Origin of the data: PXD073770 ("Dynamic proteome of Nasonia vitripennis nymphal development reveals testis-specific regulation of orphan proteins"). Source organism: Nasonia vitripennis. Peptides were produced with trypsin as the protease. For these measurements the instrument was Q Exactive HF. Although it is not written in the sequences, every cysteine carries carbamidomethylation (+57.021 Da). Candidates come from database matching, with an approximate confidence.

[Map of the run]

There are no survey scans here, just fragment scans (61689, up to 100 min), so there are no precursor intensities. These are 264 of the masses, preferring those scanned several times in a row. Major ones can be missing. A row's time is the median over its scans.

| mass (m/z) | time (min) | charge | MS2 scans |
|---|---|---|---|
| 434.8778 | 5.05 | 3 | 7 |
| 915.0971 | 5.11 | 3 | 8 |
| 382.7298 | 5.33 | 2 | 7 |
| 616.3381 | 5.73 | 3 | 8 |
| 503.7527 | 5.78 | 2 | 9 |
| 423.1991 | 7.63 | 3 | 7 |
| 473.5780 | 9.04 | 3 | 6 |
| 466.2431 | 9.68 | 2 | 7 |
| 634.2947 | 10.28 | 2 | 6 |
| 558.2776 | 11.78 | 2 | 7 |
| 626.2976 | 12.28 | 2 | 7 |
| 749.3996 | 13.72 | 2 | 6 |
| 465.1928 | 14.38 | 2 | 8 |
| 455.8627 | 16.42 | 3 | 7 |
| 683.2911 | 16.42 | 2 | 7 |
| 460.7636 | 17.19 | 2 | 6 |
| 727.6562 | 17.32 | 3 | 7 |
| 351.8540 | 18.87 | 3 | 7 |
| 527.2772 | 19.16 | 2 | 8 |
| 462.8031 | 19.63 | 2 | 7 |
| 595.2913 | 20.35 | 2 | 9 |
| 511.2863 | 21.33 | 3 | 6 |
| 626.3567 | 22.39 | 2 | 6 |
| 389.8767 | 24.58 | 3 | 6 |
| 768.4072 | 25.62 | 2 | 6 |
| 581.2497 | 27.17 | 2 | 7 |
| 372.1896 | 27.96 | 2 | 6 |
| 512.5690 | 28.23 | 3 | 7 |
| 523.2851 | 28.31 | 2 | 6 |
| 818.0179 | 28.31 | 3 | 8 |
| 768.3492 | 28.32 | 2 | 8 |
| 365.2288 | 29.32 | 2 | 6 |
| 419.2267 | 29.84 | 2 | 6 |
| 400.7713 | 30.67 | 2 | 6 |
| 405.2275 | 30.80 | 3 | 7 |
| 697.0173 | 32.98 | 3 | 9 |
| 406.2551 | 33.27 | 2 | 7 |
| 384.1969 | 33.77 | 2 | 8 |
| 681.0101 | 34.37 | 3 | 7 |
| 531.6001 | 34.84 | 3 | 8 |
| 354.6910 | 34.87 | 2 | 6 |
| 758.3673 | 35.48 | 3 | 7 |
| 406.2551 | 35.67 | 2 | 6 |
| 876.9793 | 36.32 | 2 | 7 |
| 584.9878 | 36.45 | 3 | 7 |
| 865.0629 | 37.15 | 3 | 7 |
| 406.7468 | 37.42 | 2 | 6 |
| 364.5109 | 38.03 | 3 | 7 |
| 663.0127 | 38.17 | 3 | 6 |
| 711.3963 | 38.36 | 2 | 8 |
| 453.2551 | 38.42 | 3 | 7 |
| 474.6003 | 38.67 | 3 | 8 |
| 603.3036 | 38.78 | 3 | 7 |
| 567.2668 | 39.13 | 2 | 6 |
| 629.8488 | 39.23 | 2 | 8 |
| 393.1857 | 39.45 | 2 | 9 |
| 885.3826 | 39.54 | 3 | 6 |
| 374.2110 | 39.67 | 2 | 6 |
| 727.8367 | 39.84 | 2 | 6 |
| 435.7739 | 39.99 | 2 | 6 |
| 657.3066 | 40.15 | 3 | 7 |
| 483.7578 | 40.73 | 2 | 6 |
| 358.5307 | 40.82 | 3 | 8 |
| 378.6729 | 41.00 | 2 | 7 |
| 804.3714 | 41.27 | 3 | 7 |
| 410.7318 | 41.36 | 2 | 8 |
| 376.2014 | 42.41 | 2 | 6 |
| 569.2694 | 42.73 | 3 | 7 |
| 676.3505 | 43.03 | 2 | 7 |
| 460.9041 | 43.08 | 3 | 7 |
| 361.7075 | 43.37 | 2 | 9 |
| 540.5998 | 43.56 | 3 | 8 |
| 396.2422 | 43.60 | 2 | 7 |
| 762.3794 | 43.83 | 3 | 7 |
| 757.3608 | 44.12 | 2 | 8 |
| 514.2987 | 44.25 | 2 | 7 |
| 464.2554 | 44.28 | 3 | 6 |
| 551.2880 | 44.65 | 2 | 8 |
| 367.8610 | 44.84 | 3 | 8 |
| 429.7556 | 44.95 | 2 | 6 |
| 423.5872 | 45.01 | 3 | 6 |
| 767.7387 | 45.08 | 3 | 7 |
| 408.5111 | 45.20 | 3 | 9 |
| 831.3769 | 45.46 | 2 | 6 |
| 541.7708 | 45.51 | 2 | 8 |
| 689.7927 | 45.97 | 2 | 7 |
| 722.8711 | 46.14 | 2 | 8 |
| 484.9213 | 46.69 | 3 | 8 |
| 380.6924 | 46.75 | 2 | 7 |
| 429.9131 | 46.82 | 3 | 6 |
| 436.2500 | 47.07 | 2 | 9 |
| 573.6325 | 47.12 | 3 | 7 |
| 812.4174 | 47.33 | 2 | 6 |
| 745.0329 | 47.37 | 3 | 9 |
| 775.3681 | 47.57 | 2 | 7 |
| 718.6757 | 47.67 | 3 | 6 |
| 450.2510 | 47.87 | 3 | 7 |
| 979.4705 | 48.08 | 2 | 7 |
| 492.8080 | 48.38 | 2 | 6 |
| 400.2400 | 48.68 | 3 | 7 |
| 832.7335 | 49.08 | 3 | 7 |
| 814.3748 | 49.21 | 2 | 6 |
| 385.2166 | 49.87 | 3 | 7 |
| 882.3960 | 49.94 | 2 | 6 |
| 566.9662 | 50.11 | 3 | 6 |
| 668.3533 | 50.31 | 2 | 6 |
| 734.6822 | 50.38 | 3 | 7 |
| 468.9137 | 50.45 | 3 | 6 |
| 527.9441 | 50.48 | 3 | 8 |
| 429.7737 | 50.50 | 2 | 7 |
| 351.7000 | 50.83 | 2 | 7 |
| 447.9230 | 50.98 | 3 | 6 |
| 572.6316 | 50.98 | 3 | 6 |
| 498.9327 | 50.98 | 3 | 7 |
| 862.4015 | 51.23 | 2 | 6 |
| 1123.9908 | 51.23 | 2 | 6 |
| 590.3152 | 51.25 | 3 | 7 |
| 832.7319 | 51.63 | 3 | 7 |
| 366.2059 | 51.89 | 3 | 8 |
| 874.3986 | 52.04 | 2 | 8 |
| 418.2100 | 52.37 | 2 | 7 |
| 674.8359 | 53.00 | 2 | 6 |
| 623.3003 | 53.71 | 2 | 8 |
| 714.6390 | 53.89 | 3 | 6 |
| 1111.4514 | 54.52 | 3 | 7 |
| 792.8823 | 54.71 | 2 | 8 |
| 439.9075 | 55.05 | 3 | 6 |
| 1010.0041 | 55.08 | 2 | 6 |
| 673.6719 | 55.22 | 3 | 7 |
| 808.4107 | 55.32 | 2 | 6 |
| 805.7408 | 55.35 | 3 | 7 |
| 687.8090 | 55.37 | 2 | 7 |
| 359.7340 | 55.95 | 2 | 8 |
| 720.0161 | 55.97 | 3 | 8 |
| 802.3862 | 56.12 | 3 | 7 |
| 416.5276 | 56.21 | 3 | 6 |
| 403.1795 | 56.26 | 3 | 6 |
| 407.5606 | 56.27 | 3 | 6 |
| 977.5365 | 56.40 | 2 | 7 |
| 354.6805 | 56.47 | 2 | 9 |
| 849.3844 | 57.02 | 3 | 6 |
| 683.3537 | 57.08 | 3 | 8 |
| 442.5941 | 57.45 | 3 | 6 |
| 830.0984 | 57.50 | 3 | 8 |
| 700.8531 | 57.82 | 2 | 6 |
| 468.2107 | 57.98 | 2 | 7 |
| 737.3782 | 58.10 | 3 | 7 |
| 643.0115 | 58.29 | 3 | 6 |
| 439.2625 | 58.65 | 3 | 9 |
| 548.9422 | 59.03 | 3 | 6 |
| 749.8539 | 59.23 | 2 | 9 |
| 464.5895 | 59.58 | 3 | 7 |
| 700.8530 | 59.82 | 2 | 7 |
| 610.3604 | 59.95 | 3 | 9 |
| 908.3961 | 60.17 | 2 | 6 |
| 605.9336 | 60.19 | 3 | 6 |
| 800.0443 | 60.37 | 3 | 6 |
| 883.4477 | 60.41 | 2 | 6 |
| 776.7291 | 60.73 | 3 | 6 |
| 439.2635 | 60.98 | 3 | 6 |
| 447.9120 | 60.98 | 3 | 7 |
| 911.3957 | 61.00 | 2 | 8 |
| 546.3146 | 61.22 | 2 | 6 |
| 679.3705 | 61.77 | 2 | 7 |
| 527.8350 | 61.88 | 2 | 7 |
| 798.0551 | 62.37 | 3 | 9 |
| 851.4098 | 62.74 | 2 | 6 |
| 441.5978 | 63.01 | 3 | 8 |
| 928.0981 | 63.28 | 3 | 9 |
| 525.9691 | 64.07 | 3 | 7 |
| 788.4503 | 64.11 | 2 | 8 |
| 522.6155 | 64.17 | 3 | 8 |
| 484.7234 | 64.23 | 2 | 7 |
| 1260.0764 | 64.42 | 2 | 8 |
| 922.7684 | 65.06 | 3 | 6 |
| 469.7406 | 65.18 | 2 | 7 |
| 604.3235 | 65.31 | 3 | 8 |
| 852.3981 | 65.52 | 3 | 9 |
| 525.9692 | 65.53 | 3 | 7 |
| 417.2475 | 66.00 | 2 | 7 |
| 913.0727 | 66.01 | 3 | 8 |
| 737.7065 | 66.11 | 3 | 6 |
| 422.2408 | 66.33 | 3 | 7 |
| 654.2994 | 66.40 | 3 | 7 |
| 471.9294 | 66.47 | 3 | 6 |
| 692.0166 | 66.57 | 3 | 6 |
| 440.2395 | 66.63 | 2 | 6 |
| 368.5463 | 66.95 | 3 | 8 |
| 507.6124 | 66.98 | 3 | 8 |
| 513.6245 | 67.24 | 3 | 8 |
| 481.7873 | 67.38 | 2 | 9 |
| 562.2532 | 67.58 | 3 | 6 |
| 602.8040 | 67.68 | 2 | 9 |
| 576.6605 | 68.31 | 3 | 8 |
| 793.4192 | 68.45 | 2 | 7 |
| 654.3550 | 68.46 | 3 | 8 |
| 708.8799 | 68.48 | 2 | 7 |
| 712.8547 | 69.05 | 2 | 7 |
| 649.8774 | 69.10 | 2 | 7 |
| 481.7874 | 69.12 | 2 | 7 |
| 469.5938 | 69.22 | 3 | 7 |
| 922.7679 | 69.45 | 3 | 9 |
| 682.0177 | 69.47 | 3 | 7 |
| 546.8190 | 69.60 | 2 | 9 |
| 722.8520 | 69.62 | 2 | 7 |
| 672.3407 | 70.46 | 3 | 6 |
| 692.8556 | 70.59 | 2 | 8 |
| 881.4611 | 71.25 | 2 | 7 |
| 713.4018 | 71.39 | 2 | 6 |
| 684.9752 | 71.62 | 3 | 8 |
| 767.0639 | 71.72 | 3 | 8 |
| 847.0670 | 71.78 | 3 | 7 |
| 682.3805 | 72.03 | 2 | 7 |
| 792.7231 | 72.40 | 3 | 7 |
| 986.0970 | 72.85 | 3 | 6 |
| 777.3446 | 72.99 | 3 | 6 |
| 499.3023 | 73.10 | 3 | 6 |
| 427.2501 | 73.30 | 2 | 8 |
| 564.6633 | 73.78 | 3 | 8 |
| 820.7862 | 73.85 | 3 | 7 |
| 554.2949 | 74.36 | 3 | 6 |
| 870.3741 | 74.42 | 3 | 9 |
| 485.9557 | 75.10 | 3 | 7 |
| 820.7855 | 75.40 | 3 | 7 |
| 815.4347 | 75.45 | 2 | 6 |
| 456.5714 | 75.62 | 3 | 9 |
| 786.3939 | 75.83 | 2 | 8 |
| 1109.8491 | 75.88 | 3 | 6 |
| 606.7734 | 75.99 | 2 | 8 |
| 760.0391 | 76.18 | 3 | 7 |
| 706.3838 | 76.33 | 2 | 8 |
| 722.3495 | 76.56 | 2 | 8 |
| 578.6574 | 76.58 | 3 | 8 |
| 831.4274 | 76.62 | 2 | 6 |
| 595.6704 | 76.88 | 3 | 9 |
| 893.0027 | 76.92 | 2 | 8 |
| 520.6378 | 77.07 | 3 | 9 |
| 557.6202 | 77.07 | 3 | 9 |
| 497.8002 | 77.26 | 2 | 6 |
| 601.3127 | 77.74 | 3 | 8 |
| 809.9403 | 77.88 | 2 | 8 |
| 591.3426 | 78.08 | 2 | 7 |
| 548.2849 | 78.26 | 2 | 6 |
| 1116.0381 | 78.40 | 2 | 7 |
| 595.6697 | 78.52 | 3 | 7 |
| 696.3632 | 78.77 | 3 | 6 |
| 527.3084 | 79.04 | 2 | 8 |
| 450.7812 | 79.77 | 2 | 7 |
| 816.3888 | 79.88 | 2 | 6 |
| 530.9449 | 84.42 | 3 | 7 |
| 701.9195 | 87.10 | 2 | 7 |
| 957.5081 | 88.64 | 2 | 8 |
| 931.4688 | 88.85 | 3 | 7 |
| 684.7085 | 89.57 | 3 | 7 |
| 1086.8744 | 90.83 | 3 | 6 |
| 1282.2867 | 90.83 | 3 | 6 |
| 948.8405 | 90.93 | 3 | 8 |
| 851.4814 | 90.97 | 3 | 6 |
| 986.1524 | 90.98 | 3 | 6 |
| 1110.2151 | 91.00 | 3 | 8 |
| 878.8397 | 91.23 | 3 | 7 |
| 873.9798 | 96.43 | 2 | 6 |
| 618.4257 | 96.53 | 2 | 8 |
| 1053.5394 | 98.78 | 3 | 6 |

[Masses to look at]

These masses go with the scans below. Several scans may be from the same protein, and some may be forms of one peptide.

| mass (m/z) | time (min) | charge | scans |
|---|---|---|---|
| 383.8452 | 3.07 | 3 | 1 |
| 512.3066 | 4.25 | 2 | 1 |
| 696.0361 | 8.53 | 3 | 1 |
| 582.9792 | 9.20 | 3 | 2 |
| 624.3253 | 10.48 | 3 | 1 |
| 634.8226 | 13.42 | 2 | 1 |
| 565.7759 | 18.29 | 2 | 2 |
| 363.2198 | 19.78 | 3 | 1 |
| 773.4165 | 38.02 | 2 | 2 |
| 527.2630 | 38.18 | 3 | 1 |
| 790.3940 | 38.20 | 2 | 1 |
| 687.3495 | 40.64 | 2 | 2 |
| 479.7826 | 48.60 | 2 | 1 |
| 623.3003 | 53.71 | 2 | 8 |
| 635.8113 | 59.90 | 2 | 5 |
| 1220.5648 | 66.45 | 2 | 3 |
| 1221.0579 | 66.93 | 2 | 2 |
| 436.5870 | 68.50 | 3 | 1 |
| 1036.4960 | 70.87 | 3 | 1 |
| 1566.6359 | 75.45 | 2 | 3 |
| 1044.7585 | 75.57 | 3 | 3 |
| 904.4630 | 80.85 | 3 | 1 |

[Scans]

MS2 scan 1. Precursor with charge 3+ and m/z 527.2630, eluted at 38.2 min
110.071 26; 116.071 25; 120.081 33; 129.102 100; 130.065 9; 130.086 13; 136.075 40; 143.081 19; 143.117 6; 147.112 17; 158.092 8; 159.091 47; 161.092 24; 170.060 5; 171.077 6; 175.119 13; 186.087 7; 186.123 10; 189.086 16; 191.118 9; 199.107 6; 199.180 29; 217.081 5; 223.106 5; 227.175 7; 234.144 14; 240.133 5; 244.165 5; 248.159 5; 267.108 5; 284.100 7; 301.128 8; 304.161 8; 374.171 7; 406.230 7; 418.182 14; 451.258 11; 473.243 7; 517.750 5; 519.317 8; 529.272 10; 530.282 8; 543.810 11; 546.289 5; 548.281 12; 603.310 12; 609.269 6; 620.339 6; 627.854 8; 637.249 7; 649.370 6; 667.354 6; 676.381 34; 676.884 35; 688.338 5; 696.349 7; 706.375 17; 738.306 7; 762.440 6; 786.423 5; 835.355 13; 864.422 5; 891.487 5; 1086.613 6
Matched peaks:
| m/z | ion |
|---|---|
| 234.144 | y2 +KS |
| 706.375 | y6 |
| 891.487 | y8 +GK |
| 546.289 | y10²⁺ +AE |
| 603.310 | y11²⁺ +N |
| 696.349 | y12²⁺ +W |
| 189.086 | b2 +ST |
| 171.077 | b2-H2O |
| 161.092 | a2 |
| 374.171 | int PEF |
| 120.081 | imm. F |
| 159.091 | imm. W |
Rank 1: STWNAEGKPEFVKS
Probability correct: 0.90
Close rivals: none found
From: mRNA cap guanine-N(7) methyltransferase (100118581, A0A7M7G3C9)

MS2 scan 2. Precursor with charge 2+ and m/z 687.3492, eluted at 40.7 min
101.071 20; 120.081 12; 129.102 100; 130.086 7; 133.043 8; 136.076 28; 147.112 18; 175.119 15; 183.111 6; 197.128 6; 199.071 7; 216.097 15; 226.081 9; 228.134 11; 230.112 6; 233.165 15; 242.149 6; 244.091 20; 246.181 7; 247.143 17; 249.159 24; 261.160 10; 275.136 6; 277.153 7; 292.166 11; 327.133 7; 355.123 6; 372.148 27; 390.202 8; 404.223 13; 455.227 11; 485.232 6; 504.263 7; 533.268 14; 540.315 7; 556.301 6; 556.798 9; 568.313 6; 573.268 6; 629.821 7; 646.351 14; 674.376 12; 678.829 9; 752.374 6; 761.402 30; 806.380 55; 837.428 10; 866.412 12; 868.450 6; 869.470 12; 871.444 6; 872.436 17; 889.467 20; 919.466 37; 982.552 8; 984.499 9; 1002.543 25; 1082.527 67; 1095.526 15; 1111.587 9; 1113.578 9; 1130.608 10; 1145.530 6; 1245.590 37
Matched peaks:
| m/z | ion |
|---|---|
| 175.119 | y1 +R |
| 404.223 | y4 +GTA |
| 533.268 | y5 +E |
| 646.351 | y6 +I |
| 806.380 | y7 +C |
| 919.466 | y8 +I |
| 1082.527 | y9 +Y |
| 1245.590 | y10 +Y |
| 292.166 | b2 +KY |
| 455.227 | b3 +Y |
| 568.313 | b4 +I |
| 275.136 | b2-NH3 |
| 540.315 | a4 |
| 678.829 | precursor-NH3²⁺ |
| 230.112 | int GTA |
| 133.043 | imm. C(cam) |
| 136.076 | imm. Y |
Rank 1: KYYICIEGTAR
Probability correct: 0.99
Close rivals: none found
From: Chitin-binding type-2 domain-containing protein (A0A7M7QKG8)
Another precursor seems to contribute: NEQLQSGLEEVK/2 at m/z 687.35, with y1 147.112, b2 244.091, y2 246.181, b3 372.148, b4 485.232, y4 504.263, y6 674.376, y7 761.402, y8 889.467, y9 1002.543, y10 1130.608

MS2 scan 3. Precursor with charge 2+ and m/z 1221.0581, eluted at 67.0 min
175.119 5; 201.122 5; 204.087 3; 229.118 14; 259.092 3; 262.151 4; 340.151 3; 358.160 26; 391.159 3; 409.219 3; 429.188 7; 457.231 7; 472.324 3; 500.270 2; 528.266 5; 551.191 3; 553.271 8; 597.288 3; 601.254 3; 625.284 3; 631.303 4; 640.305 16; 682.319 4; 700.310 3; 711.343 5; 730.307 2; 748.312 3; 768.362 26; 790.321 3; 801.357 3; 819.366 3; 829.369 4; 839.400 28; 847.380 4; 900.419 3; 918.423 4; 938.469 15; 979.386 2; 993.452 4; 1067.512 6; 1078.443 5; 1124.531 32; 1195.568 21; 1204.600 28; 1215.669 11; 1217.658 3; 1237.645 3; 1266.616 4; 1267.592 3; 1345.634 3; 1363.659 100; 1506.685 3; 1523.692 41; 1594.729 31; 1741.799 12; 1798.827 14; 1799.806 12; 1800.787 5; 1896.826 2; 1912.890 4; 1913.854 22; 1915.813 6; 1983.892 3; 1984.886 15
Matched peaks:
| m/z | ion |
|---|---|
| 175.119 | y1 +R |
| 262.151 | y2 +S |
| 409.219 | y3 +F |
| 553.271 | y5 +GS |
| 640.305 | y6 +S |
| 711.343 | y7 +A |
| 768.362 | y8 +G |
| 839.400 | y9 +A |
| 938.469 | y10 +V |
| 1067.512 | y11 +E |
| 1124.531 | y12 +G |
| 1195.568 | y13 +A |
| 1266.616 | y14 +A |
| 1363.659 | y15 +P |
| 1523.692 | y16 +C |
| 1594.729 | y17 +A |
| 1741.799 | y18 +F |
| 1798.827 | y19 +G |
| 1913.854 | y20 +N(deam) |
| 1984.886 | y21 +A |
| 229.118 | b2 +VE |
| 358.160 | b3 +E |
| 457.231 | b4 +V |
| 528.266 | b5 +A |
| 700.310 | b7 +N(deam)G |
| 847.380 | b8 +F |
| 918.423 | b9 +A |
| 1078.443 | b10 +C |
| 1896.826 | y20-NH3 |
| 340.151 | b3-H2O |
| 625.284 | b6-H2O |
| 829.369 | b8-H2O |
| 201.122 | a2 |
| 500.270 | a5 |
| 259.092 | int EE |
| 391.159 | int AN(deam)GF |
Rank 1: VEEVAN(deam)GFACPAAGEVAGASGSFSR
Probability correct: 0.98
Close rivals: none found
From: Chitin-binding type-2 domain-containing protein (A0A7M7QKG8)

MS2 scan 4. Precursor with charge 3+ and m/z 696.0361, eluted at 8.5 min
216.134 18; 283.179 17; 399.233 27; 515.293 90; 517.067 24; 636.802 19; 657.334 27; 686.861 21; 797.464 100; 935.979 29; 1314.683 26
Matched peaks:
| m/z | ion |
|---|---|
| 515.293 | y5 |
| 797.464 | y8 +PGK |
| 399.233 | y8²⁺ |
| 657.334 | y14²⁺ |
| 935.979 | y19²⁺ |
| 216.134 | b2 +SK |
| 636.802 | b13-NH3²⁺ |
Rank 1: SKSVENKPSSGSTPGKPAATR
Probability correct: 0.60
Close rivals: none found
From: Protein kinase domain-containing protein (100119808, A0A7M7PXK7), if the peptide is right

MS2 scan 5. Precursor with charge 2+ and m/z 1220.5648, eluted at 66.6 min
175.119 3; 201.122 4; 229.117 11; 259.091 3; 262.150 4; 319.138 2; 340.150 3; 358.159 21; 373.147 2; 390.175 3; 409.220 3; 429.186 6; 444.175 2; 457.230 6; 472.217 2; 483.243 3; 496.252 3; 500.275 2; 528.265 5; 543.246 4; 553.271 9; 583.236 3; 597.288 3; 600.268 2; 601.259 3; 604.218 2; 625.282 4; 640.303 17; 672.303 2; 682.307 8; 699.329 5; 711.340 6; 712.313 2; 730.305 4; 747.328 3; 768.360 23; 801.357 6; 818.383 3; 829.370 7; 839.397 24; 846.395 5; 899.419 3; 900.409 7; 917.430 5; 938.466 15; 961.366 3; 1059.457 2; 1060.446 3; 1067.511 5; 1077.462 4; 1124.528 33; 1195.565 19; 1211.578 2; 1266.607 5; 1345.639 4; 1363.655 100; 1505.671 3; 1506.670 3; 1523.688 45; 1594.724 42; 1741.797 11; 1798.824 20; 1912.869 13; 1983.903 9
Compared with scan 3, this peptide measures about 0.99 Da lighter. Recurring here: scan 3's y12, y13, y14, y15, y16, y17, y18 and y19. Shifted by that mass: that scan's b7 to 699.329, b8 to 846.395, b9 to 917.430, b10 to 1077.462, y20 to 1912.869.
Matched peaks:
| m/z | ion |
|---|---|
| 175.119 | y1 +R |
| 262.150 | y2 +S |
| 409.220 | y3 +F |
| 496.252 | y4 +S |
| 553.271 | y5 +G |
| 640.303 | y6 +S |
| 711.340 | y7 +A |
| 768.360 | y8 +G |
| 839.397 | y9 +A |
| 938.466 | y10 +V |
| 1067.511 | y11 +E |
| 1124.528 | y12 +G |
| 1195.565 | y13 +A |
| 1266.607 | y14 +A |
| 1363.655 | y15 +P |
| 1523.688 | y16 +C |
| 1594.724 | y17 +A |
| 1741.797 | y18 +F |
| 1798.824 | y19 +G |
| 1912.869 | y20 +N |
| 1983.903 | y21 +A |
| 229.117 | b2 +VE |
| 358.159 | b3 +E |
| 457.230 | b4 +V |
| 528.265 | b5 +A |
| 699.329 | b7 +NG |
| 846.395 | b8 +F |
| 917.430 | b9 +A |
| 1077.462 | b10 +C |
| 1345.639 | y15-H2O |
| 1505.671 | y16-H2O |
| 1506.670 | y16-NH3 |
| 340.150 | b3-H2O |
| 625.282 | b6-NH3 |
| 682.307 | b7-NH3 |
| 829.370 | b8-NH3 |
| 899.419 | b9-H2O |
| 900.409 | b9-NH3 |
| 1059.457 | b10-H2O |
| 1060.446 | b10-NH3 |
| 201.122 | a2 |
| 259.091 | int EE |
| 319.138 | int NGF |
| 390.175 | int ANGF |
Rank 1: VEEVANGFACPAAGEVAGASGSFSR
Probability correct: 0.99
Close rivals: none found
From: Chitin-binding type-2 domain-containing protein (A0A7M7QKG8)

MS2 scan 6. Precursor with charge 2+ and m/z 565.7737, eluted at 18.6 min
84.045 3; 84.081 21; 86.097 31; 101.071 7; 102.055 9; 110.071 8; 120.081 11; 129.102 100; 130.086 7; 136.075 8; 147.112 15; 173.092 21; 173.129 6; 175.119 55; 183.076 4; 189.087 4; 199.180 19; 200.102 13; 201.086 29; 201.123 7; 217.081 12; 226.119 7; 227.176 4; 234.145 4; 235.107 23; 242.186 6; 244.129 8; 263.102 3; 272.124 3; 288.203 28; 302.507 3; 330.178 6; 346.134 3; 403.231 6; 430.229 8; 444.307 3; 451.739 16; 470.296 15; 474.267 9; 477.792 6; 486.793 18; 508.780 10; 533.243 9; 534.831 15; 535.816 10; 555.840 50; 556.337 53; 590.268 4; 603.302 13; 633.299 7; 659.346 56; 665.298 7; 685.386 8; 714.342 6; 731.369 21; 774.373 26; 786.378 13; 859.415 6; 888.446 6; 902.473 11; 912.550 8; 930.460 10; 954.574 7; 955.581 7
Matched peaks:
| m/z | ion |
|---|---|
| 175.119 | y1 +R |
| 288.203 | y2 +L |
| 403.231 | y3 +D |
| 474.267 | y4 +A |
| 603.302 | y5 +E |
| 731.369 | y6 +Q |
| 859.415 | y7 +Q |
| 930.460 | y8 +A |
| 201.086 | b2 +AE |
| 272.124 | b3 +A |
| 714.342 | y6-NH3 |
| 183.076 | b2-H2O |
| 173.092 | a2 |
| 244.129 | a3 |
| 84.045 | imm. E-H2O |
| 86.097 | imm. L/I |
| 101.071 | imm. Q |
| 102.055 | imm. E |
Rank 1: AEAQQEADLR
Probability correct: 0.99
Close rivals: none found
From: Protein kinase domain-containing protein (100119808, A0A7M7PXK7)

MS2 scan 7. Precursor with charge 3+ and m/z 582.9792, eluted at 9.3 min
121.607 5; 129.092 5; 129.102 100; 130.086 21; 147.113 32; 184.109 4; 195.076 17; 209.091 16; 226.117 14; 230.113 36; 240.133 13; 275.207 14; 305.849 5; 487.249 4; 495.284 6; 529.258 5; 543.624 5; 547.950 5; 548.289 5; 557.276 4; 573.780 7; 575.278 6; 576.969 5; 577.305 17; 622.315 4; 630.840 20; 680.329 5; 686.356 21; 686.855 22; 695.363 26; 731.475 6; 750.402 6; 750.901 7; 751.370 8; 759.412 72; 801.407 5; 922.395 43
Matched peaks: nothing assigned
Rank 1: no confident match

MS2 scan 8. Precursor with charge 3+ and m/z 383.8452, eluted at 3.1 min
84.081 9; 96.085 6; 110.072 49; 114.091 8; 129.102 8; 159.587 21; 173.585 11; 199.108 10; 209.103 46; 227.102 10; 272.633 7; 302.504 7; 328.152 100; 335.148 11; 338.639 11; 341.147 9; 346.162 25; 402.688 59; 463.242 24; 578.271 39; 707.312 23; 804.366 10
Matched peaks:
| m/z | ion |
|---|---|
| 463.242 | y3 +CRK |
| 578.271 | y4 +D |
| 707.312 | y5 +E |
| 804.366 | y6 +P |
| 402.688 | y6²⁺ |
| 209.103 | b2 +HA |
| 346.162 | b3 +H |
| 173.585 | b3²⁺ |
| 129.102 | y1-H2O |
| 328.152 | b3-H2O |
| 199.108 | int PE-CO |
| 227.102 | int PE |
| 84.081 | imm. K-NH3 |
| 110.072 | imm. H |
Rank 1: HAHPEDCRK
Probability correct: 0.99
Close rivals: none found
From: Chitin-binding type-2 domain-containing protein (A0A7M7QKG8)

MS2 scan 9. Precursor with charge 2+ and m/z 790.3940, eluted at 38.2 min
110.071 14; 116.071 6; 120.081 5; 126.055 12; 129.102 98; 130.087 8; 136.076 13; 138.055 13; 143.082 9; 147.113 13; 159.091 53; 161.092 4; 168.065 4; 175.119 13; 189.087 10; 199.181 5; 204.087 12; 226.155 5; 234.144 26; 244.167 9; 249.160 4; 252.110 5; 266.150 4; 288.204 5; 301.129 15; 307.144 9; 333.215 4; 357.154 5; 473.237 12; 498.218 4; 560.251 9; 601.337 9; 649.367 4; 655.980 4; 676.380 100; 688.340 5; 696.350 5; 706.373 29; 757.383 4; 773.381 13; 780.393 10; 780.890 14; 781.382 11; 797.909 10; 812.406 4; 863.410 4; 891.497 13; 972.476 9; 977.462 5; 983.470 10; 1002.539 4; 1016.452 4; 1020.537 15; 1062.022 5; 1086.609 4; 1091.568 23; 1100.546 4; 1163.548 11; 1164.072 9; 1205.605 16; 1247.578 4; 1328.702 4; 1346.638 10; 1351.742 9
Same neutral mass as scan 1, at another charge and at about the same time. Shared peaks include that scan's b2, y2, y6, y8 and y12²⁺.
Matched peaks:
| m/z | ion |
|---|---|
| 234.144 | y2 +KS |
| 333.215 | y3 +V |
| 706.373 | y6 +PEF |
| 891.497 | y8 +GK |
| 1020.537 | y9 +E |
| 1091.568 | y10 +A |
| 1205.605 | y11 +N |
| 696.350 | y12²⁺ +W |
| 189.087 | b2 +ST |
| 560.251 | b5 +WNA |
| 1247.578 | b11 |
| 1346.638 | b12 +V |
| 1002.539 | y9-H2O |
| 357.154 | b3-H2O |
| 161.092 | a2 |
| 781.382 | precursor-H2O²⁺ |
| 473.237 | int PEFV |
| 601.337 | int PEFVK |
| 120.081 | imm. F |
| 159.091 | imm. W |
Rank 1: STWNAEGKPEFVKS
Probability correct: 0.99
Close rivals: none found
From: mRNA cap guanine-N(7) methyltransferase (100118581, A0A7M7G3C9)

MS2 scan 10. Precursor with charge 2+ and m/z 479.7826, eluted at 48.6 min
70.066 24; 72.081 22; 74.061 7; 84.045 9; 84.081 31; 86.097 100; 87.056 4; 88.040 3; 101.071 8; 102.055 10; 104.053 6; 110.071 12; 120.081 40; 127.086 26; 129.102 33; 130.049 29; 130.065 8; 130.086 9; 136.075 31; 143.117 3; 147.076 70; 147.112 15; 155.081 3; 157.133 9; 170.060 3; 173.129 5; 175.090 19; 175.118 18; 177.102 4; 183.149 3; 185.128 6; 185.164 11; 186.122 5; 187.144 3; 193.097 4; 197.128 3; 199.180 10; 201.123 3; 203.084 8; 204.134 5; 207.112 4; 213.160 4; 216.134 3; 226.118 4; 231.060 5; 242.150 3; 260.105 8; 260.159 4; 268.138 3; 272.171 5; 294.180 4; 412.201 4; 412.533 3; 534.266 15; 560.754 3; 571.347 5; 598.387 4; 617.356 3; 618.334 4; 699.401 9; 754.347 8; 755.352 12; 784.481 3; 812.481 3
Matched peaks:
| m/z | ion |
|---|---|
| 147.076 | y1 +Q |
| 260.159 | y2 +I |
| 216.134 | b2 +KS |
| 571.347 | b5 +ELL |
| 699.401 | b7 +AG |
| 812.481 | b8 +I |
| 130.049 | y1-NH3 |
| 242.150 | y2-H2O |
| 84.045 | imm. E-H2O |
| 84.081 | imm. K-NH3 |
| 86.097 | imm. L/I |
| 101.071 | imm. Q |
| 102.055 | imm. E |
Rank 1: KSELLAGIQ
Probability correct: 0.95
Close rivals: none found
From: Chitin-binding type-2 domain-containing protein (A0A7M7QKG8)

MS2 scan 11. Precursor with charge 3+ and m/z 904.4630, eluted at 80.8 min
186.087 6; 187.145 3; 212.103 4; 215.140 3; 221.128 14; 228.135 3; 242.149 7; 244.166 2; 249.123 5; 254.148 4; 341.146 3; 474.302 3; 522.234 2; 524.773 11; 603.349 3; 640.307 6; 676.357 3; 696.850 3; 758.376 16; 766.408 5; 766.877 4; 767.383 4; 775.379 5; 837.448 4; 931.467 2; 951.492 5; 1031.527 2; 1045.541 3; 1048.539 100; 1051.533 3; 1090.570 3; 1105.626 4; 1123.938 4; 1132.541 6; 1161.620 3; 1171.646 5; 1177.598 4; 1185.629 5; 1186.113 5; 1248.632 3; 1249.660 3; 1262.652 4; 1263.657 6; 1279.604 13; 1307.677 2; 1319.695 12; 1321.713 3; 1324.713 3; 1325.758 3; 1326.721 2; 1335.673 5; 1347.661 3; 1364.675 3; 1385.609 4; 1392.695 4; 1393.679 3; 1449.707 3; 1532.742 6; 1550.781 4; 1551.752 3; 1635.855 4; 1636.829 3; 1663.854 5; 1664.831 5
Matched peaks:
| m/z | ion |
|---|---|
| 474.302 | y4 |
| 603.349 | y5 +E |
| 766.408 | y6 +Y |
| 837.448 | y7 +A |
| 951.492 | y8 +N |
| 1048.539 | y9 +P |
| 524.773 | y9²⁺ |
| 1161.620 | y10 +I |
| 1262.652 | y11 +T |
| 1319.695 | y12 +G |
| 1263.657 | y23²⁺ |
| 186.087 | b2 +NA |
| 758.376 | b7 |
| 1132.541 | b11 |
| 1279.604 | b12 +F |
| 640.307 | b12²⁺ |
| 1392.695 | b13 +I |
| 696.850 | b13²⁺ |
| 1449.707 | b14 +G |
| 1550.781 | b15 +T |
| 1663.854 | b16 +I |
| 1031.527 | y9-NH3 |
| 1532.742 | b15-H2O |
| 766.877 | b15-H2O²⁺ |
| 767.383 | b15-NH3²⁺ |
| 1635.855 | a16 |
| 187.145 | int TI-CO |
| 212.103 | int PN |
| 215.140 | int TI |
| 522.234 | int PGGYF |
Rank 1: NASESLRPGGYFIGTIPNAYELVSR
Probability correct: 0.99
Close rivals: none found
From: mRNA cap guanine-N(7) methyltransferase (100118581, A0A7M7G3C9)

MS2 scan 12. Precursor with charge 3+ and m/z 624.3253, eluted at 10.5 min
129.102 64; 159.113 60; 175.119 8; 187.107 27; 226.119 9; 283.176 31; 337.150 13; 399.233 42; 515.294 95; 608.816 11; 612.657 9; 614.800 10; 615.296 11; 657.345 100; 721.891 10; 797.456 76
Matched peaks:
| m/z | ion |
|---|---|
| 175.119 | y1 +R |
| 515.294 | y5 |
| 797.456 | y8 +PGK |
| 399.233 | y8²⁺ |
| 608.816 | y13²⁺ |
| 657.345 | y14²⁺ +P |
| 187.107 | b2 +SV |
| 614.800 | b13²⁺ |
| 159.113 | a2 |
| 283.176 | int PGK |
Rank 1: SVENKPSSGSTPGKPAATR
Probability correct: 0.90
Close rivals: none found
From: Protein kinase domain-containing protein (100119808, A0A7M7PXK7)

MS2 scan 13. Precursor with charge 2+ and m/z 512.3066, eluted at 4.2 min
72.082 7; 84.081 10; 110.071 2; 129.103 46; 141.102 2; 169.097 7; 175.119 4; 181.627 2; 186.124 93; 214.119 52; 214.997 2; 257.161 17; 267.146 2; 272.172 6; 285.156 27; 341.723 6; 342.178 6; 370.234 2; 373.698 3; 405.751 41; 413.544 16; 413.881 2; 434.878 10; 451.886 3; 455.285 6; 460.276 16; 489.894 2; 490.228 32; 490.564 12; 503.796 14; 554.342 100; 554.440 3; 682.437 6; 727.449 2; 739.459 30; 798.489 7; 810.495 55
Matched peaks:
| m/z | ion |
|---|---|
| 175.119 | y1 +R |
| 272.172 | y2 +P |
| 554.342 | y5 +PGK |
| 682.437 | y6 +K |
| 341.723 | y6²⁺ |
| 739.459 | y7 +G |
| 370.234 | y7²⁺ |
| 810.495 | y8 +A |
| 405.751 | y8²⁺ |
| 455.285 | y9²⁺ +V |
| 214.119 | b2 +NV |
| 285.156 | b3 +A |
| 342.178 | b4 +G |
| 267.146 | b3-H2O |
| 186.124 | a2 |
| 257.161 | a3 |
| 503.796 | precursor-NH3²⁺ |
| 72.082 | imm. V |
| 84.081 | imm. K-NH3 |
Rank 1: NVAGKPGKPR
Probability correct: 0.99
Close rivals: none found
From: Chitin-binding type-2 domain-containing protein (A0A7M7QKG8)

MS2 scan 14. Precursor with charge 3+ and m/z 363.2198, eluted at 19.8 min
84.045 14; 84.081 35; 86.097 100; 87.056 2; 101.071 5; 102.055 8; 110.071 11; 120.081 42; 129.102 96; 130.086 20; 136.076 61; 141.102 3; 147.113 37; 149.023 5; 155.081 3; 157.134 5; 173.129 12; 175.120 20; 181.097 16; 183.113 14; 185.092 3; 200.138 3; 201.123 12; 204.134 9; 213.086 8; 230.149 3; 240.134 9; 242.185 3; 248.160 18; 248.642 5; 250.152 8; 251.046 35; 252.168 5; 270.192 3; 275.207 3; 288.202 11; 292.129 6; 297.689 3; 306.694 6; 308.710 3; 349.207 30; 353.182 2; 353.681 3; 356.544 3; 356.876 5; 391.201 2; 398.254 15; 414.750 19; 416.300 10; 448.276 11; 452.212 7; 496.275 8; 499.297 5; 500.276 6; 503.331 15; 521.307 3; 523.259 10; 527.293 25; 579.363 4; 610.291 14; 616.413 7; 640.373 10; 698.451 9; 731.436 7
Matched peaks:
| m/z | ion |
|---|---|
| 147.113 | y1 +K |
| 248.160 | y2 +T |
| 349.207 | y3 +T |
| 448.276 | y4 +V |
| 270.192 | b2 +LR |
| 398.254 | b3 +Q |
| 527.293 | b4 +E |
| 640.373 | b5 +L |
| 129.102 | y1-H2O |
| 130.086 | y1-NH3 |
| 230.149 | y2-H2O |
| 499.297 | a4 |
| 84.045 | imm. E-H2O |
| 84.081 | imm. K-NH3 |
| 86.097 | imm. L/I |
| 101.071 | imm. Q |
| 102.055 | imm. E |
Rank 1: LRQELVTTK
Probability correct: 0.99
Close rivals: none found
From: Pre-mRNA-splicing regulator female-lethal(2)D (100121674, A0A7M7GBI0)

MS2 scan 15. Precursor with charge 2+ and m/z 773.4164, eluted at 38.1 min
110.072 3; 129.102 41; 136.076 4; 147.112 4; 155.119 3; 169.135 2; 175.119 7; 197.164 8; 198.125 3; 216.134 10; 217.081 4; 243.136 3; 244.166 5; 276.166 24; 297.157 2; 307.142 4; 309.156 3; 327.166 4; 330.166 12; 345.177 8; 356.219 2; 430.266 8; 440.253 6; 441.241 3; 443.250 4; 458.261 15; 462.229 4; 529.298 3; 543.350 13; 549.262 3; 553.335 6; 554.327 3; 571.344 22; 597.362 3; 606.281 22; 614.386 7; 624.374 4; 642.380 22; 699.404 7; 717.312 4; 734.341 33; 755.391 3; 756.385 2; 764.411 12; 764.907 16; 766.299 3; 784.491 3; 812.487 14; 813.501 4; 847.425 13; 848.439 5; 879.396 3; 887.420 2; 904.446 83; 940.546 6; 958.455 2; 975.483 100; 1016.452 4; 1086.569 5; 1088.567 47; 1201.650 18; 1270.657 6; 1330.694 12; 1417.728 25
Compared with scan 10, the neutral mass is about 587.27 Da heavier. Shared peaks include that scan's b2, b5, b7 and b8. Moved by the same mass: that scan's y1 to 734.341 (y7 here), y2 to 847.425 (y8 here).
Matched peaks:
| m/z | ion |
|---|---|
| 175.119 | y1 +R |
| 276.166 | y2 +T |
| 462.229 | y4 +GE |
| 549.262 | y5 +S |
| 606.281 | y6 +G |
| 734.341 | y7 +Q |
| 847.425 | y8 +I |
| 904.446 | y9 +G |
| 975.483 | y10 +A |
| 1088.567 | y11 +L |
| 1201.650 | y12 +L |
| 1330.694 | y13 +E |
| 1417.728 | y14 +S |
| 216.134 | b2 +KS |
| 345.177 | b3 +E |
| 458.261 | b4 +L |
| 571.344 | b5 +L |
| 642.380 | b6 +A |
| 699.404 | b7 +G |
| 812.487 | b8 +I |
| 940.546 | b9 +Q |
| 1270.657 | b13 |
| 717.312 | y7-NH3 |
| 887.420 | y9-NH3 |
| 958.455 | y10-NH3 |
| 198.125 | b2-H2O |
| 327.166 | b3-H2O |
| 440.253 | b4-H2O |
| 553.335 | b5-H2O |
| 624.374 | b6-H2O |
| 430.266 | a4 |
| 543.350 | a5 |
| 614.386 | a6 |
| 784.491 | a8 |
| 764.411 | precursor-H2O²⁺ |
| 764.907 | precursor-NH3²⁺ |
| 217.081 | int SE |
| 243.136 | int EL |
| 330.166 | int SEL |
| 356.219 | int ELL |
| 443.250 | int SELL |
Rank 1: KSELLAGIQGSGETR
Probability correct: 0.99
Close rivals: none found
From: Chitin-binding type-2 domain-containing protein (A0A7M7QKG8)

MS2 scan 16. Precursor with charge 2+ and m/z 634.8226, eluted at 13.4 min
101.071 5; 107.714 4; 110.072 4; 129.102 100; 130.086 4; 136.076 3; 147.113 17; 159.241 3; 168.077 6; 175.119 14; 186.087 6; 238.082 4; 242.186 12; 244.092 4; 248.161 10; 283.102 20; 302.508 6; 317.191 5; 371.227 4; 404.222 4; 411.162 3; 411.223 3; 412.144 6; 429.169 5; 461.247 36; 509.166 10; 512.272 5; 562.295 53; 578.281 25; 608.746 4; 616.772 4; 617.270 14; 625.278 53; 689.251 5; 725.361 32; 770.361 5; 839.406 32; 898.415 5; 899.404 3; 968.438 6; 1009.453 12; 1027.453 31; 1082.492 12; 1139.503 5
Matched peaks:
| m/z | ion |
|---|---|
| 147.113 | y1 +K |
| 248.161 | y2 +T |
| 411.223 | y3 +Y |
| 512.272 | y4 +T |
| 770.361 | y6 +EE |
| 898.415 | y7 +Q |
| 1027.453 | y8 +E |
| 578.281 | y9²⁺ +K |
| 242.186 | b2 +LK |
| 371.227 | b3 +E |
| 129.102 | y1-H2O |
| 130.086 | y1-NH3 |
| 1009.453 | y8-H2O |
| 101.071 | imm. Q |
| 136.076 | imm. Y |
Rank 1: LKEQEETYTK
Probability correct: 0.99
Close rivals: none found
From: Protein kinase domain-containing protein (100119808, A0A7M7PXK7)
Another precursor seems to contribute: QGNENYTGSAAR/2 at m/z 634.29, with y1 175.119, b2 186.087, y3 317.191, y4 404.222, y5 461.247, y6 562.295, y7 725.361, y8 839.406, y9 968.438, y10 1082.492, y11 1139.503

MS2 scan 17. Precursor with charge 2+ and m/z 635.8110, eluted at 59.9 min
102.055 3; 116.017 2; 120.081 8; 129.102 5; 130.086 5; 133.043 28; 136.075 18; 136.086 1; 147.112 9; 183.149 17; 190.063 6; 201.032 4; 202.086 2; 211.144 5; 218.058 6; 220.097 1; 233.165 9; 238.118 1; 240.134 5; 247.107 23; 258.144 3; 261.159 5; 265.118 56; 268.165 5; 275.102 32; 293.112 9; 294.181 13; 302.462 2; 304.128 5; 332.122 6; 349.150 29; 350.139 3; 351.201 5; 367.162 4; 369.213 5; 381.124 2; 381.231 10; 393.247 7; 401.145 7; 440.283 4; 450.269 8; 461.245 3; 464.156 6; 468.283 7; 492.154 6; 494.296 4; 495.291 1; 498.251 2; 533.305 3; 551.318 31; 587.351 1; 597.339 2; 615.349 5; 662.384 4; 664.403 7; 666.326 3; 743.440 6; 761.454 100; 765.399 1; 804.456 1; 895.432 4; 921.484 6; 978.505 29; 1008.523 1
Matched peaks:
| m/z | ion |
|---|---|
| 147.112 | y1 +K |
| 294.181 | y2 +F |
| 393.247 | y3 +V |
| 494.296 | y4 +T |
| 551.318 | y5 +G |
| 664.403 | y6 +I |
| 761.454 | y7 +P |
| 381.231 | y7²⁺ |
| 921.484 | y8 +C |
| 461.245 | y8²⁺ |
| 978.505 | y9 +G |
| 293.112 | b2 +EY |
| 129.102 | y1-H2O |
| 130.086 | y1-NH3 |
| 533.305 | y5-H2O |
| 743.440 | y7-H2O |
| 275.102 | b2-H2O |
| 332.122 | b3-H2O |
| 492.154 | b4-H2O |
| 102.055 | a1 |
| 265.118 | a2 |
| 183.149 | int PI-CO |
| 190.063 | int GC-CO |
| 211.144 | int PI |
| 218.058 | int GC |
| 240.134 | int GTV-H2O |
| 258.144 | int GTV |
| 268.165 | int PIG |
| 369.213 | int PIGT |
| 381.124 | int YGC |
| 468.283 | int PIGTV |
| 615.349 | int PIGTVF |
| 120.081 | imm. F |
| 133.043 | imm. C(cam) |
| 136.075 | imm. Y |
Rank 1: EYGCPIGTVFK
Probability correct: 0.99
Close rivals: none found
From: Chitin-binding type-2 domain-containing protein (A0A7M7QKG8)

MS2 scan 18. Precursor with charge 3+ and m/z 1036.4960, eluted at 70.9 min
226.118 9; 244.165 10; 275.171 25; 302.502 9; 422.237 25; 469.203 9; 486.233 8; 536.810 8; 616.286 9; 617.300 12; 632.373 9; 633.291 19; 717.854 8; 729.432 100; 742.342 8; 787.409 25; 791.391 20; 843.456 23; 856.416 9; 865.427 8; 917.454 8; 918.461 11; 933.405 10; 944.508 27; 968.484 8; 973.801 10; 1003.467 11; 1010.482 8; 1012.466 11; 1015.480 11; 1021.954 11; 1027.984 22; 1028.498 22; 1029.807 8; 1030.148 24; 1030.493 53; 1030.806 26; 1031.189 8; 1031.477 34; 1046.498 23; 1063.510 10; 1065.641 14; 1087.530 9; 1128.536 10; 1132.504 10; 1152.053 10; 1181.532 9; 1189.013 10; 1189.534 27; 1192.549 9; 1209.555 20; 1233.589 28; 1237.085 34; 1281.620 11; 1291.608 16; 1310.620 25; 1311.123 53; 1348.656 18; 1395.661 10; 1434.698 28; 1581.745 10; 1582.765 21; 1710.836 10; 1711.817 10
Matched peaks:
| m/z | ion |
|---|---|
| 275.171 | y3 +GAK |
| 422.237 | y4 +F |
| 632.373 | y6 +PL |
| 729.432 | y7 +P |
| 843.456 | y8 +N |
| 944.508 | y9 +T |
| 536.810 | y10²⁺ +K |
| 1434.698 | y13 +SCD |
| 717.854 | y13²⁺ |
| 1581.745 | y14 +F |
| 791.391 | y14²⁺ |
| 1710.836 | y15 +E |
| 1030.493 | y18²⁺ +YSV |
| 1237.085 | y22²⁺ |
| 1310.620 | y23²⁺ +F |
| 973.801 | y26³⁺ +GNK |
| 486.233 | b5 |
| 633.291 | b6 +F |
| 933.405 | b9 +GNE |
| 1046.498 | b10 +I |
| 1209.555 | b11 +Y |
| 1395.661 | b13 +SV |
| 1189.013 | b21²⁺ |
| 469.203 | b5-NH3 |
| 1028.498 | b10-H2O |
| 1192.549 | b11-NH3 |
| 1029.807 | precursor-H2O³⁺ |
| 1030.148 | precursor-NH3³⁺ |
| 1311.123 | y23²⁺ isotope |
Rank 1: ADGNKFGNEIYSVEFSCDKTNPPLFGAK isolated at M+2
Probability correct: 0.99
Close rivals: none found
From: mRNA cap guanine-N(7) methyltransferase (100118581, A0A7M7G3C9)

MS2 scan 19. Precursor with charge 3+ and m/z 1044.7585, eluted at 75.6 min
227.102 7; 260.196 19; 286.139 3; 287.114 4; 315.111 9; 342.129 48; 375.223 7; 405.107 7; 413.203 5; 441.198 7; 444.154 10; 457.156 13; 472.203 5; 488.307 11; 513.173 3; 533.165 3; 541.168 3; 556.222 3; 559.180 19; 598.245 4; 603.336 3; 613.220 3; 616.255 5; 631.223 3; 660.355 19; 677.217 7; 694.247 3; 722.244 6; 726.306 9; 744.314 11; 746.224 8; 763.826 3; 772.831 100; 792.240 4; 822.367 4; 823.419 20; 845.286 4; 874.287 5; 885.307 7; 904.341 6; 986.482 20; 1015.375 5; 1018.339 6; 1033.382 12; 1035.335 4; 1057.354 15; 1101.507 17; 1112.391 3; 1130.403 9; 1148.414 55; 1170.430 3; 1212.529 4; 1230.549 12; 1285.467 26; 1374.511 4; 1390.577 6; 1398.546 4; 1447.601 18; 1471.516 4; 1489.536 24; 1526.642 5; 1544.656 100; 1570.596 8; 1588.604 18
Matched peaks:
| m/z | ion |
|---|---|
| 260.196 | y2 +LK |
| 375.223 | y3 +D |
| 488.307 | y4 +L |
| 603.336 | y5 +D |
| 660.355 | y6 +G |
| 823.419 | y7 +Y |
| 986.482 | y8 +Y |
| 1101.507 | y9 +D |
| 1230.549 | y10 +E |
| 1390.577 | y11 +C |
| 1447.601 | y12 +G |
| 1544.656 | y13 +P |
| 772.831 | y13²⁺ |
| 822.367 | y14²⁺ +V |
| 286.139 | b3 +IGD |
| 472.203 | b5 +AD |
| 616.255 | b7 +GS |
| 744.314 | b9 +GA |
| 904.341 | b10 +C |
| 1033.382 | b11 +E |
| 1148.414 | b12 +D |
| 1374.511 | b14 +PE |
| 1489.536 | b15 +D |
| 1588.604 | b16 +V |
| 1212.529 | y10-H2O |
| 1526.642 | y13-H2O |
| 763.826 | y13-H2O²⁺ |
| 598.245 | b7-H2O |
| 726.306 | b9-H2O |
| 1015.375 | b11-H2O |
| 1130.403 | b12-H2O |
| 1471.516 | b15-H2O |
| 1570.596 | b16-H2O |
| 227.102 | int PE |
| 315.111 | int PGC |
| 342.129 | int EDP |
| 405.107 | int CED |
| 441.198 | int PEDV |
| 444.154 | int PGCE |
| 457.156 | int DPED |
| 559.180 | int PGCED |
| 722.244 | int PGCEDY |
Rank 1: IGDADGSGACEDPEDVPGCEDYYGDLDLK
Probability correct: 0.99
Close rivals: none found
From: Chitin-binding type-2 domain-containing protein (A0A7M7QKG8)

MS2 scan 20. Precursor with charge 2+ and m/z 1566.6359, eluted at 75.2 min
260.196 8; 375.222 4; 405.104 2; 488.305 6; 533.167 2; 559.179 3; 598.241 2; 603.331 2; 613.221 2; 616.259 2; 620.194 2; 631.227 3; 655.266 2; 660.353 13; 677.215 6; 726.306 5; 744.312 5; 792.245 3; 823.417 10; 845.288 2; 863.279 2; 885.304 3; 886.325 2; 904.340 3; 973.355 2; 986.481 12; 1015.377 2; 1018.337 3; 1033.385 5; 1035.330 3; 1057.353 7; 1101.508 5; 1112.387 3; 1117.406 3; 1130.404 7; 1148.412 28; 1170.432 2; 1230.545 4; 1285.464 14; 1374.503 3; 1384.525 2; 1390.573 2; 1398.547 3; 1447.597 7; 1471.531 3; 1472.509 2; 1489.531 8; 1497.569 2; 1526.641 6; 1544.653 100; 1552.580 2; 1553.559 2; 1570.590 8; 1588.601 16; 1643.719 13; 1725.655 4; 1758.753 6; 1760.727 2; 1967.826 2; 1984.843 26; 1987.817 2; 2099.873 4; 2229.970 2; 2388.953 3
The same neutral mass as scan 19, at another charge and at about the same time. The peaks in common include scan 19's y6, y7, y8, y9, y10, y11, y12 and y13.
Matched peaks:
| m/z | ion |
|---|---|
| 260.196 | y2 +LK |
| 375.222 | y3 +D |
| 488.305 | y4 +L |
| 603.331 | y5 +D |
| 660.353 | y6 +G |
| 823.417 | y7 +Y |
| 986.481 | y8 +Y |
| 1101.508 | y9 +D |
| 1230.545 | y10 +E |
| 1390.573 | y11 +C |
| 1447.597 | y12 +G |
| 1544.653 | y13 +P |
| 1643.719 | y14 +V |
| 1758.753 | y15 +D |
| 1984.843 | y17 +PE |
| 2099.873 | y18 +D |
| 2388.953 | y20 +CE |
| 616.259 | b7 |
| 744.312 | b9 +GA |
| 904.340 | b10 +C |
| 1033.385 | b11 +E |
| 1148.412 | b12 +D |
| 1374.503 | b14 +PE |
| 1489.531 | b15 +D |
| 1588.601 | b16 +V |
| 1526.641 | y13-H2O |
| 1967.826 | y17-NH3 |
| 598.241 | b7-H2O |
| 655.266 | b8-H2O |
| 726.306 | b9-H2O |
| 886.325 | b10-H2O |
| 1015.377 | b11-H2O |
| 1130.404 | b12-H2O |
| 1471.531 | b15-H2O |
| 1570.590 | b16-H2O |
| 405.104 | int CED |
| 559.179 | int PGCED |
Rank 1: IGDADGSGACEDPEDVPGCEDYYGDLDLK
Probability correct: 0.99
Close rivals: none found
From: Chitin-binding type-2 domain-containing protein (A0A7M7QKG8)

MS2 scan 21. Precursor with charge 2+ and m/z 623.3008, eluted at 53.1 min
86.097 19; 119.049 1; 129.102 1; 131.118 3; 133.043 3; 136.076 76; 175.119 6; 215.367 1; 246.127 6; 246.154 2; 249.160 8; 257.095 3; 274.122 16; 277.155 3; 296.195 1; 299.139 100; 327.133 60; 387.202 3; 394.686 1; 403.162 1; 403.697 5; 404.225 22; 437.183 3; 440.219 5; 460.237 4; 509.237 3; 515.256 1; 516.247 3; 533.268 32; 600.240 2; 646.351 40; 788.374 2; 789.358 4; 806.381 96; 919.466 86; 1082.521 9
Against scan 2, this peptide measures about 128.10 Da lighter. Recurring here: that scan's y1, y4, y5, y6, y7, y8 and y9. Moved by the same mass: that scan's b3 to 327.133 (b2 here), b4 to 440.219 (b3 here).
Matched peaks:
| m/z | ion |
|---|---|
| 175.119 | y1 +R |
| 246.154 | y2 +A |
| 404.225 | y4 +GT |
| 533.268 | y5 +E |
| 646.351 | y6 +I |
| 806.381 | y7 +C |
| 403.697 | y7²⁺ |
| 919.466 | y8 +I |
| 460.237 | y8²⁺ |
| 1082.521 | y9 +Y |
| 327.133 | b2 +YY |
| 440.219 | b3 +I |
| 387.202 | y4-NH3 |
| 515.256 | y5-H2O |
| 788.374 | y7-H2O |
| 789.358 | y7-NH3 |
| 394.686 | y7-H2O²⁺ |
| 299.139 | a2 |
| 246.127 | int IC-CO |
| 249.160 | int YI-CO |
| 274.122 | int IC |
| 277.155 | int YI |
| 403.162 | int CIE |
| 437.183 | int YIC |
| 516.247 | int ICIE |
| 86.097 | imm. L/I |
| 133.043 | imm. C(cam) |
| 136.076 | imm. Y |
Rank 1: YYICIEGTAR
Probability correct: 0.99
Close rivals: none found
From: Chitin-binding type-2 domain-containing protein (A0A7M7QKG8)

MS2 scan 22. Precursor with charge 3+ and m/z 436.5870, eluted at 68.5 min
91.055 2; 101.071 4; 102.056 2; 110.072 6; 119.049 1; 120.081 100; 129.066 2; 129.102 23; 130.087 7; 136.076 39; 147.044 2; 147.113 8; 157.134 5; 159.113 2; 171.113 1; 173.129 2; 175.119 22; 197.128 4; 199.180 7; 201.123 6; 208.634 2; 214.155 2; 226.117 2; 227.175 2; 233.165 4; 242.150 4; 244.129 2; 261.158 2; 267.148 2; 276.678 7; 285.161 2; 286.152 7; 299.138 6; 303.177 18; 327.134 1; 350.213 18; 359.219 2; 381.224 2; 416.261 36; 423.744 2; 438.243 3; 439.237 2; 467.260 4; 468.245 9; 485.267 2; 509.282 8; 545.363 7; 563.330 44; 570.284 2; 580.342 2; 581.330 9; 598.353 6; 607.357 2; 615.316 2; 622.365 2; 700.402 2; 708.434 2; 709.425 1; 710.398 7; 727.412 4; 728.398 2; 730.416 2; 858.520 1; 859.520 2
Matched peaks:
| m/z | ion |
|---|---|
| 175.119 | y1 +R |
| 303.177 | y2 +Q |
| 416.261 | y3 +L |
| 208.634 | y3²⁺ |
| 563.330 | y4 +F |
| 710.398 | y5 +F |
| 242.150 | b2 +QL |
| 485.267 | b4 +KD |
| 598.353 | b5 +I |
| 286.152 | y2-NH3 |
| 467.260 | b4-H2O |
| 468.245 | b4-NH3 |
| 580.342 | b5-H2O |
| 581.330 | b5-NH3 |
| 727.412 | b6-H2O |
| 728.398 | b6-NH3 |
| 101.071 | a1 |
| 214.155 | a2 |
| 233.165 | int IF-CO |
| 244.129 | int KD |
| 261.158 | int IF |
| 120.081 | imm. F |
Rank 1: QLKDIFFLQR
Probability correct: 0.99
Close rivals: none found
From: Protein kinase domain-containing protein (100119808, A0A7M7PXK7)

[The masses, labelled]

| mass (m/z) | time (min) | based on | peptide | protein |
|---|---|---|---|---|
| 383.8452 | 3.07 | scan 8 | HAHPEDCRK | Chitin-binding type-2 domain-containing protein (A0A7M7QKG8) |
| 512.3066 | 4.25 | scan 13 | NVAGKPGKPR | Chitin-binding type-2 domain-containing protein (A0A7M7QKG8) |
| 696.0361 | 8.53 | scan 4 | SKSVENKPSSGSTPGKPAATR (uncertain) | Protein kinase domain-containing protein (A0A7M7PXK7), if the peptide is right |
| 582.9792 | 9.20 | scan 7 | unassigned | - |
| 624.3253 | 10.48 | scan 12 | SVENKPSSGSTPGKPAATR | Protein kinase domain-containing protein (A0A7M7PXK7) |
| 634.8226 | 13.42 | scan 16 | LKEQEETYTK | Protein kinase domain-containing protein (A0A7M7PXK7) |
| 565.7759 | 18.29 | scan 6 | AEAQQEADLR | Protein kinase domain-containing protein (A0A7M7PXK7) |
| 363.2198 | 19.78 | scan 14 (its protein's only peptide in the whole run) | LRQELVTTK | Pre-mRNA-splicing regulator female-lethal(2)D (A0A7M7GBI0) (rests on one peptide) |
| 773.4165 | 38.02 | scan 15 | KSELLAGIQGSGETR | Chitin-binding type-2 domain-containing protein (A0A7M7QKG8) |
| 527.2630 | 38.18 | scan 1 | STWNAEGKPEFVKS | mRNA cap guanine-N(7) methyltransferase (A0A7M7G3C9) |
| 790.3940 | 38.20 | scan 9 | STWNAEGKPEFVKS | mRNA cap guanine-N(7) methyltransferase (A0A7M7G3C9) |
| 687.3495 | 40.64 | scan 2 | KYYICIEGTAR | Chitin-binding type-2 domain-containing protein (A0A7M7QKG8) |
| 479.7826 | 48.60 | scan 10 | KSELLAGIQ | Chitin-binding type-2 domain-containing protein (A0A7M7QKG8) |
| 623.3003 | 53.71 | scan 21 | YYICIEGTAR | Chitin-binding type-2 domain-containing protein (A0A7M7QKG8) |
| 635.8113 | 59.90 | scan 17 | EYGCPIGTVFK | Chitin-binding type-2 domain-containing protein (A0A7M7QKG8) |
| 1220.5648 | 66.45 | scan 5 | VEEVANGFACPAAGEVAGASGSFSR | Chitin-binding type-2 domain-containing protein (A0A7M7QKG8) |
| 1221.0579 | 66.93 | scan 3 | VEEVAN(deam)GFACPAAGEVAGASGSFSR | Chitin-binding type-2 domain-containing protein (A0A7M7QKG8) |
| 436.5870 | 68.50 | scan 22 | QLKDIFFLQR | Protein kinase domain-containing protein (A0A7M7PXK7) |
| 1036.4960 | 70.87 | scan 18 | ADGNKFGNEIYSVEFSCDKTNPPLFGAK isolated at M+2 | mRNA cap guanine-N(7) methyltransferase (A0A7M7G3C9) |
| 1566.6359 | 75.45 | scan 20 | IGDADGSGACEDPEDVPGCEDYYGDLDLK | Chitin-binding type-2 domain-containing protein (A0A7M7QKG8) |
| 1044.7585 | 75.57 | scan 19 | IGDADGSGACEDPEDVPGCEDYYGDLDLK | Chitin-binding type-2 domain-containing protein (A0A7M7QKG8) |
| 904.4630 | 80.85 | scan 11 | NASESLRPGGYFIGTIPNAYELVSR | mRNA cap guanine-N(7) methyltransferase (A0A7M7G3C9) |

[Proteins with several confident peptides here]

- Scans 1, 9, 11 and 18: 3 peptides of mRNA cap guanine-N(7) methyltransferase (100118581, A0A7M7G3C9). These scans cover residues 266-290, 294-321 and 439-452 of its 452 residues.
- Scans 2, 3, 5, 8, 10, 13, 15, 17, 19, 20 and 21: 9 peptides of Chitin-binding type-2 domain-containing protein (A0A7M7QKG8). These scans cover residues 155-238 and 242-266 of its 278 residues.
- Scans 6, 12, 16 and 22: 4 peptides of Protein kinase domain-containing protein (100119808, A0A7M7PXK7). These scans cover residues 541-559, 1214-1223, 1348-1357 and 1487-1496 of its 1633 residues. Scan 4 may belong here too.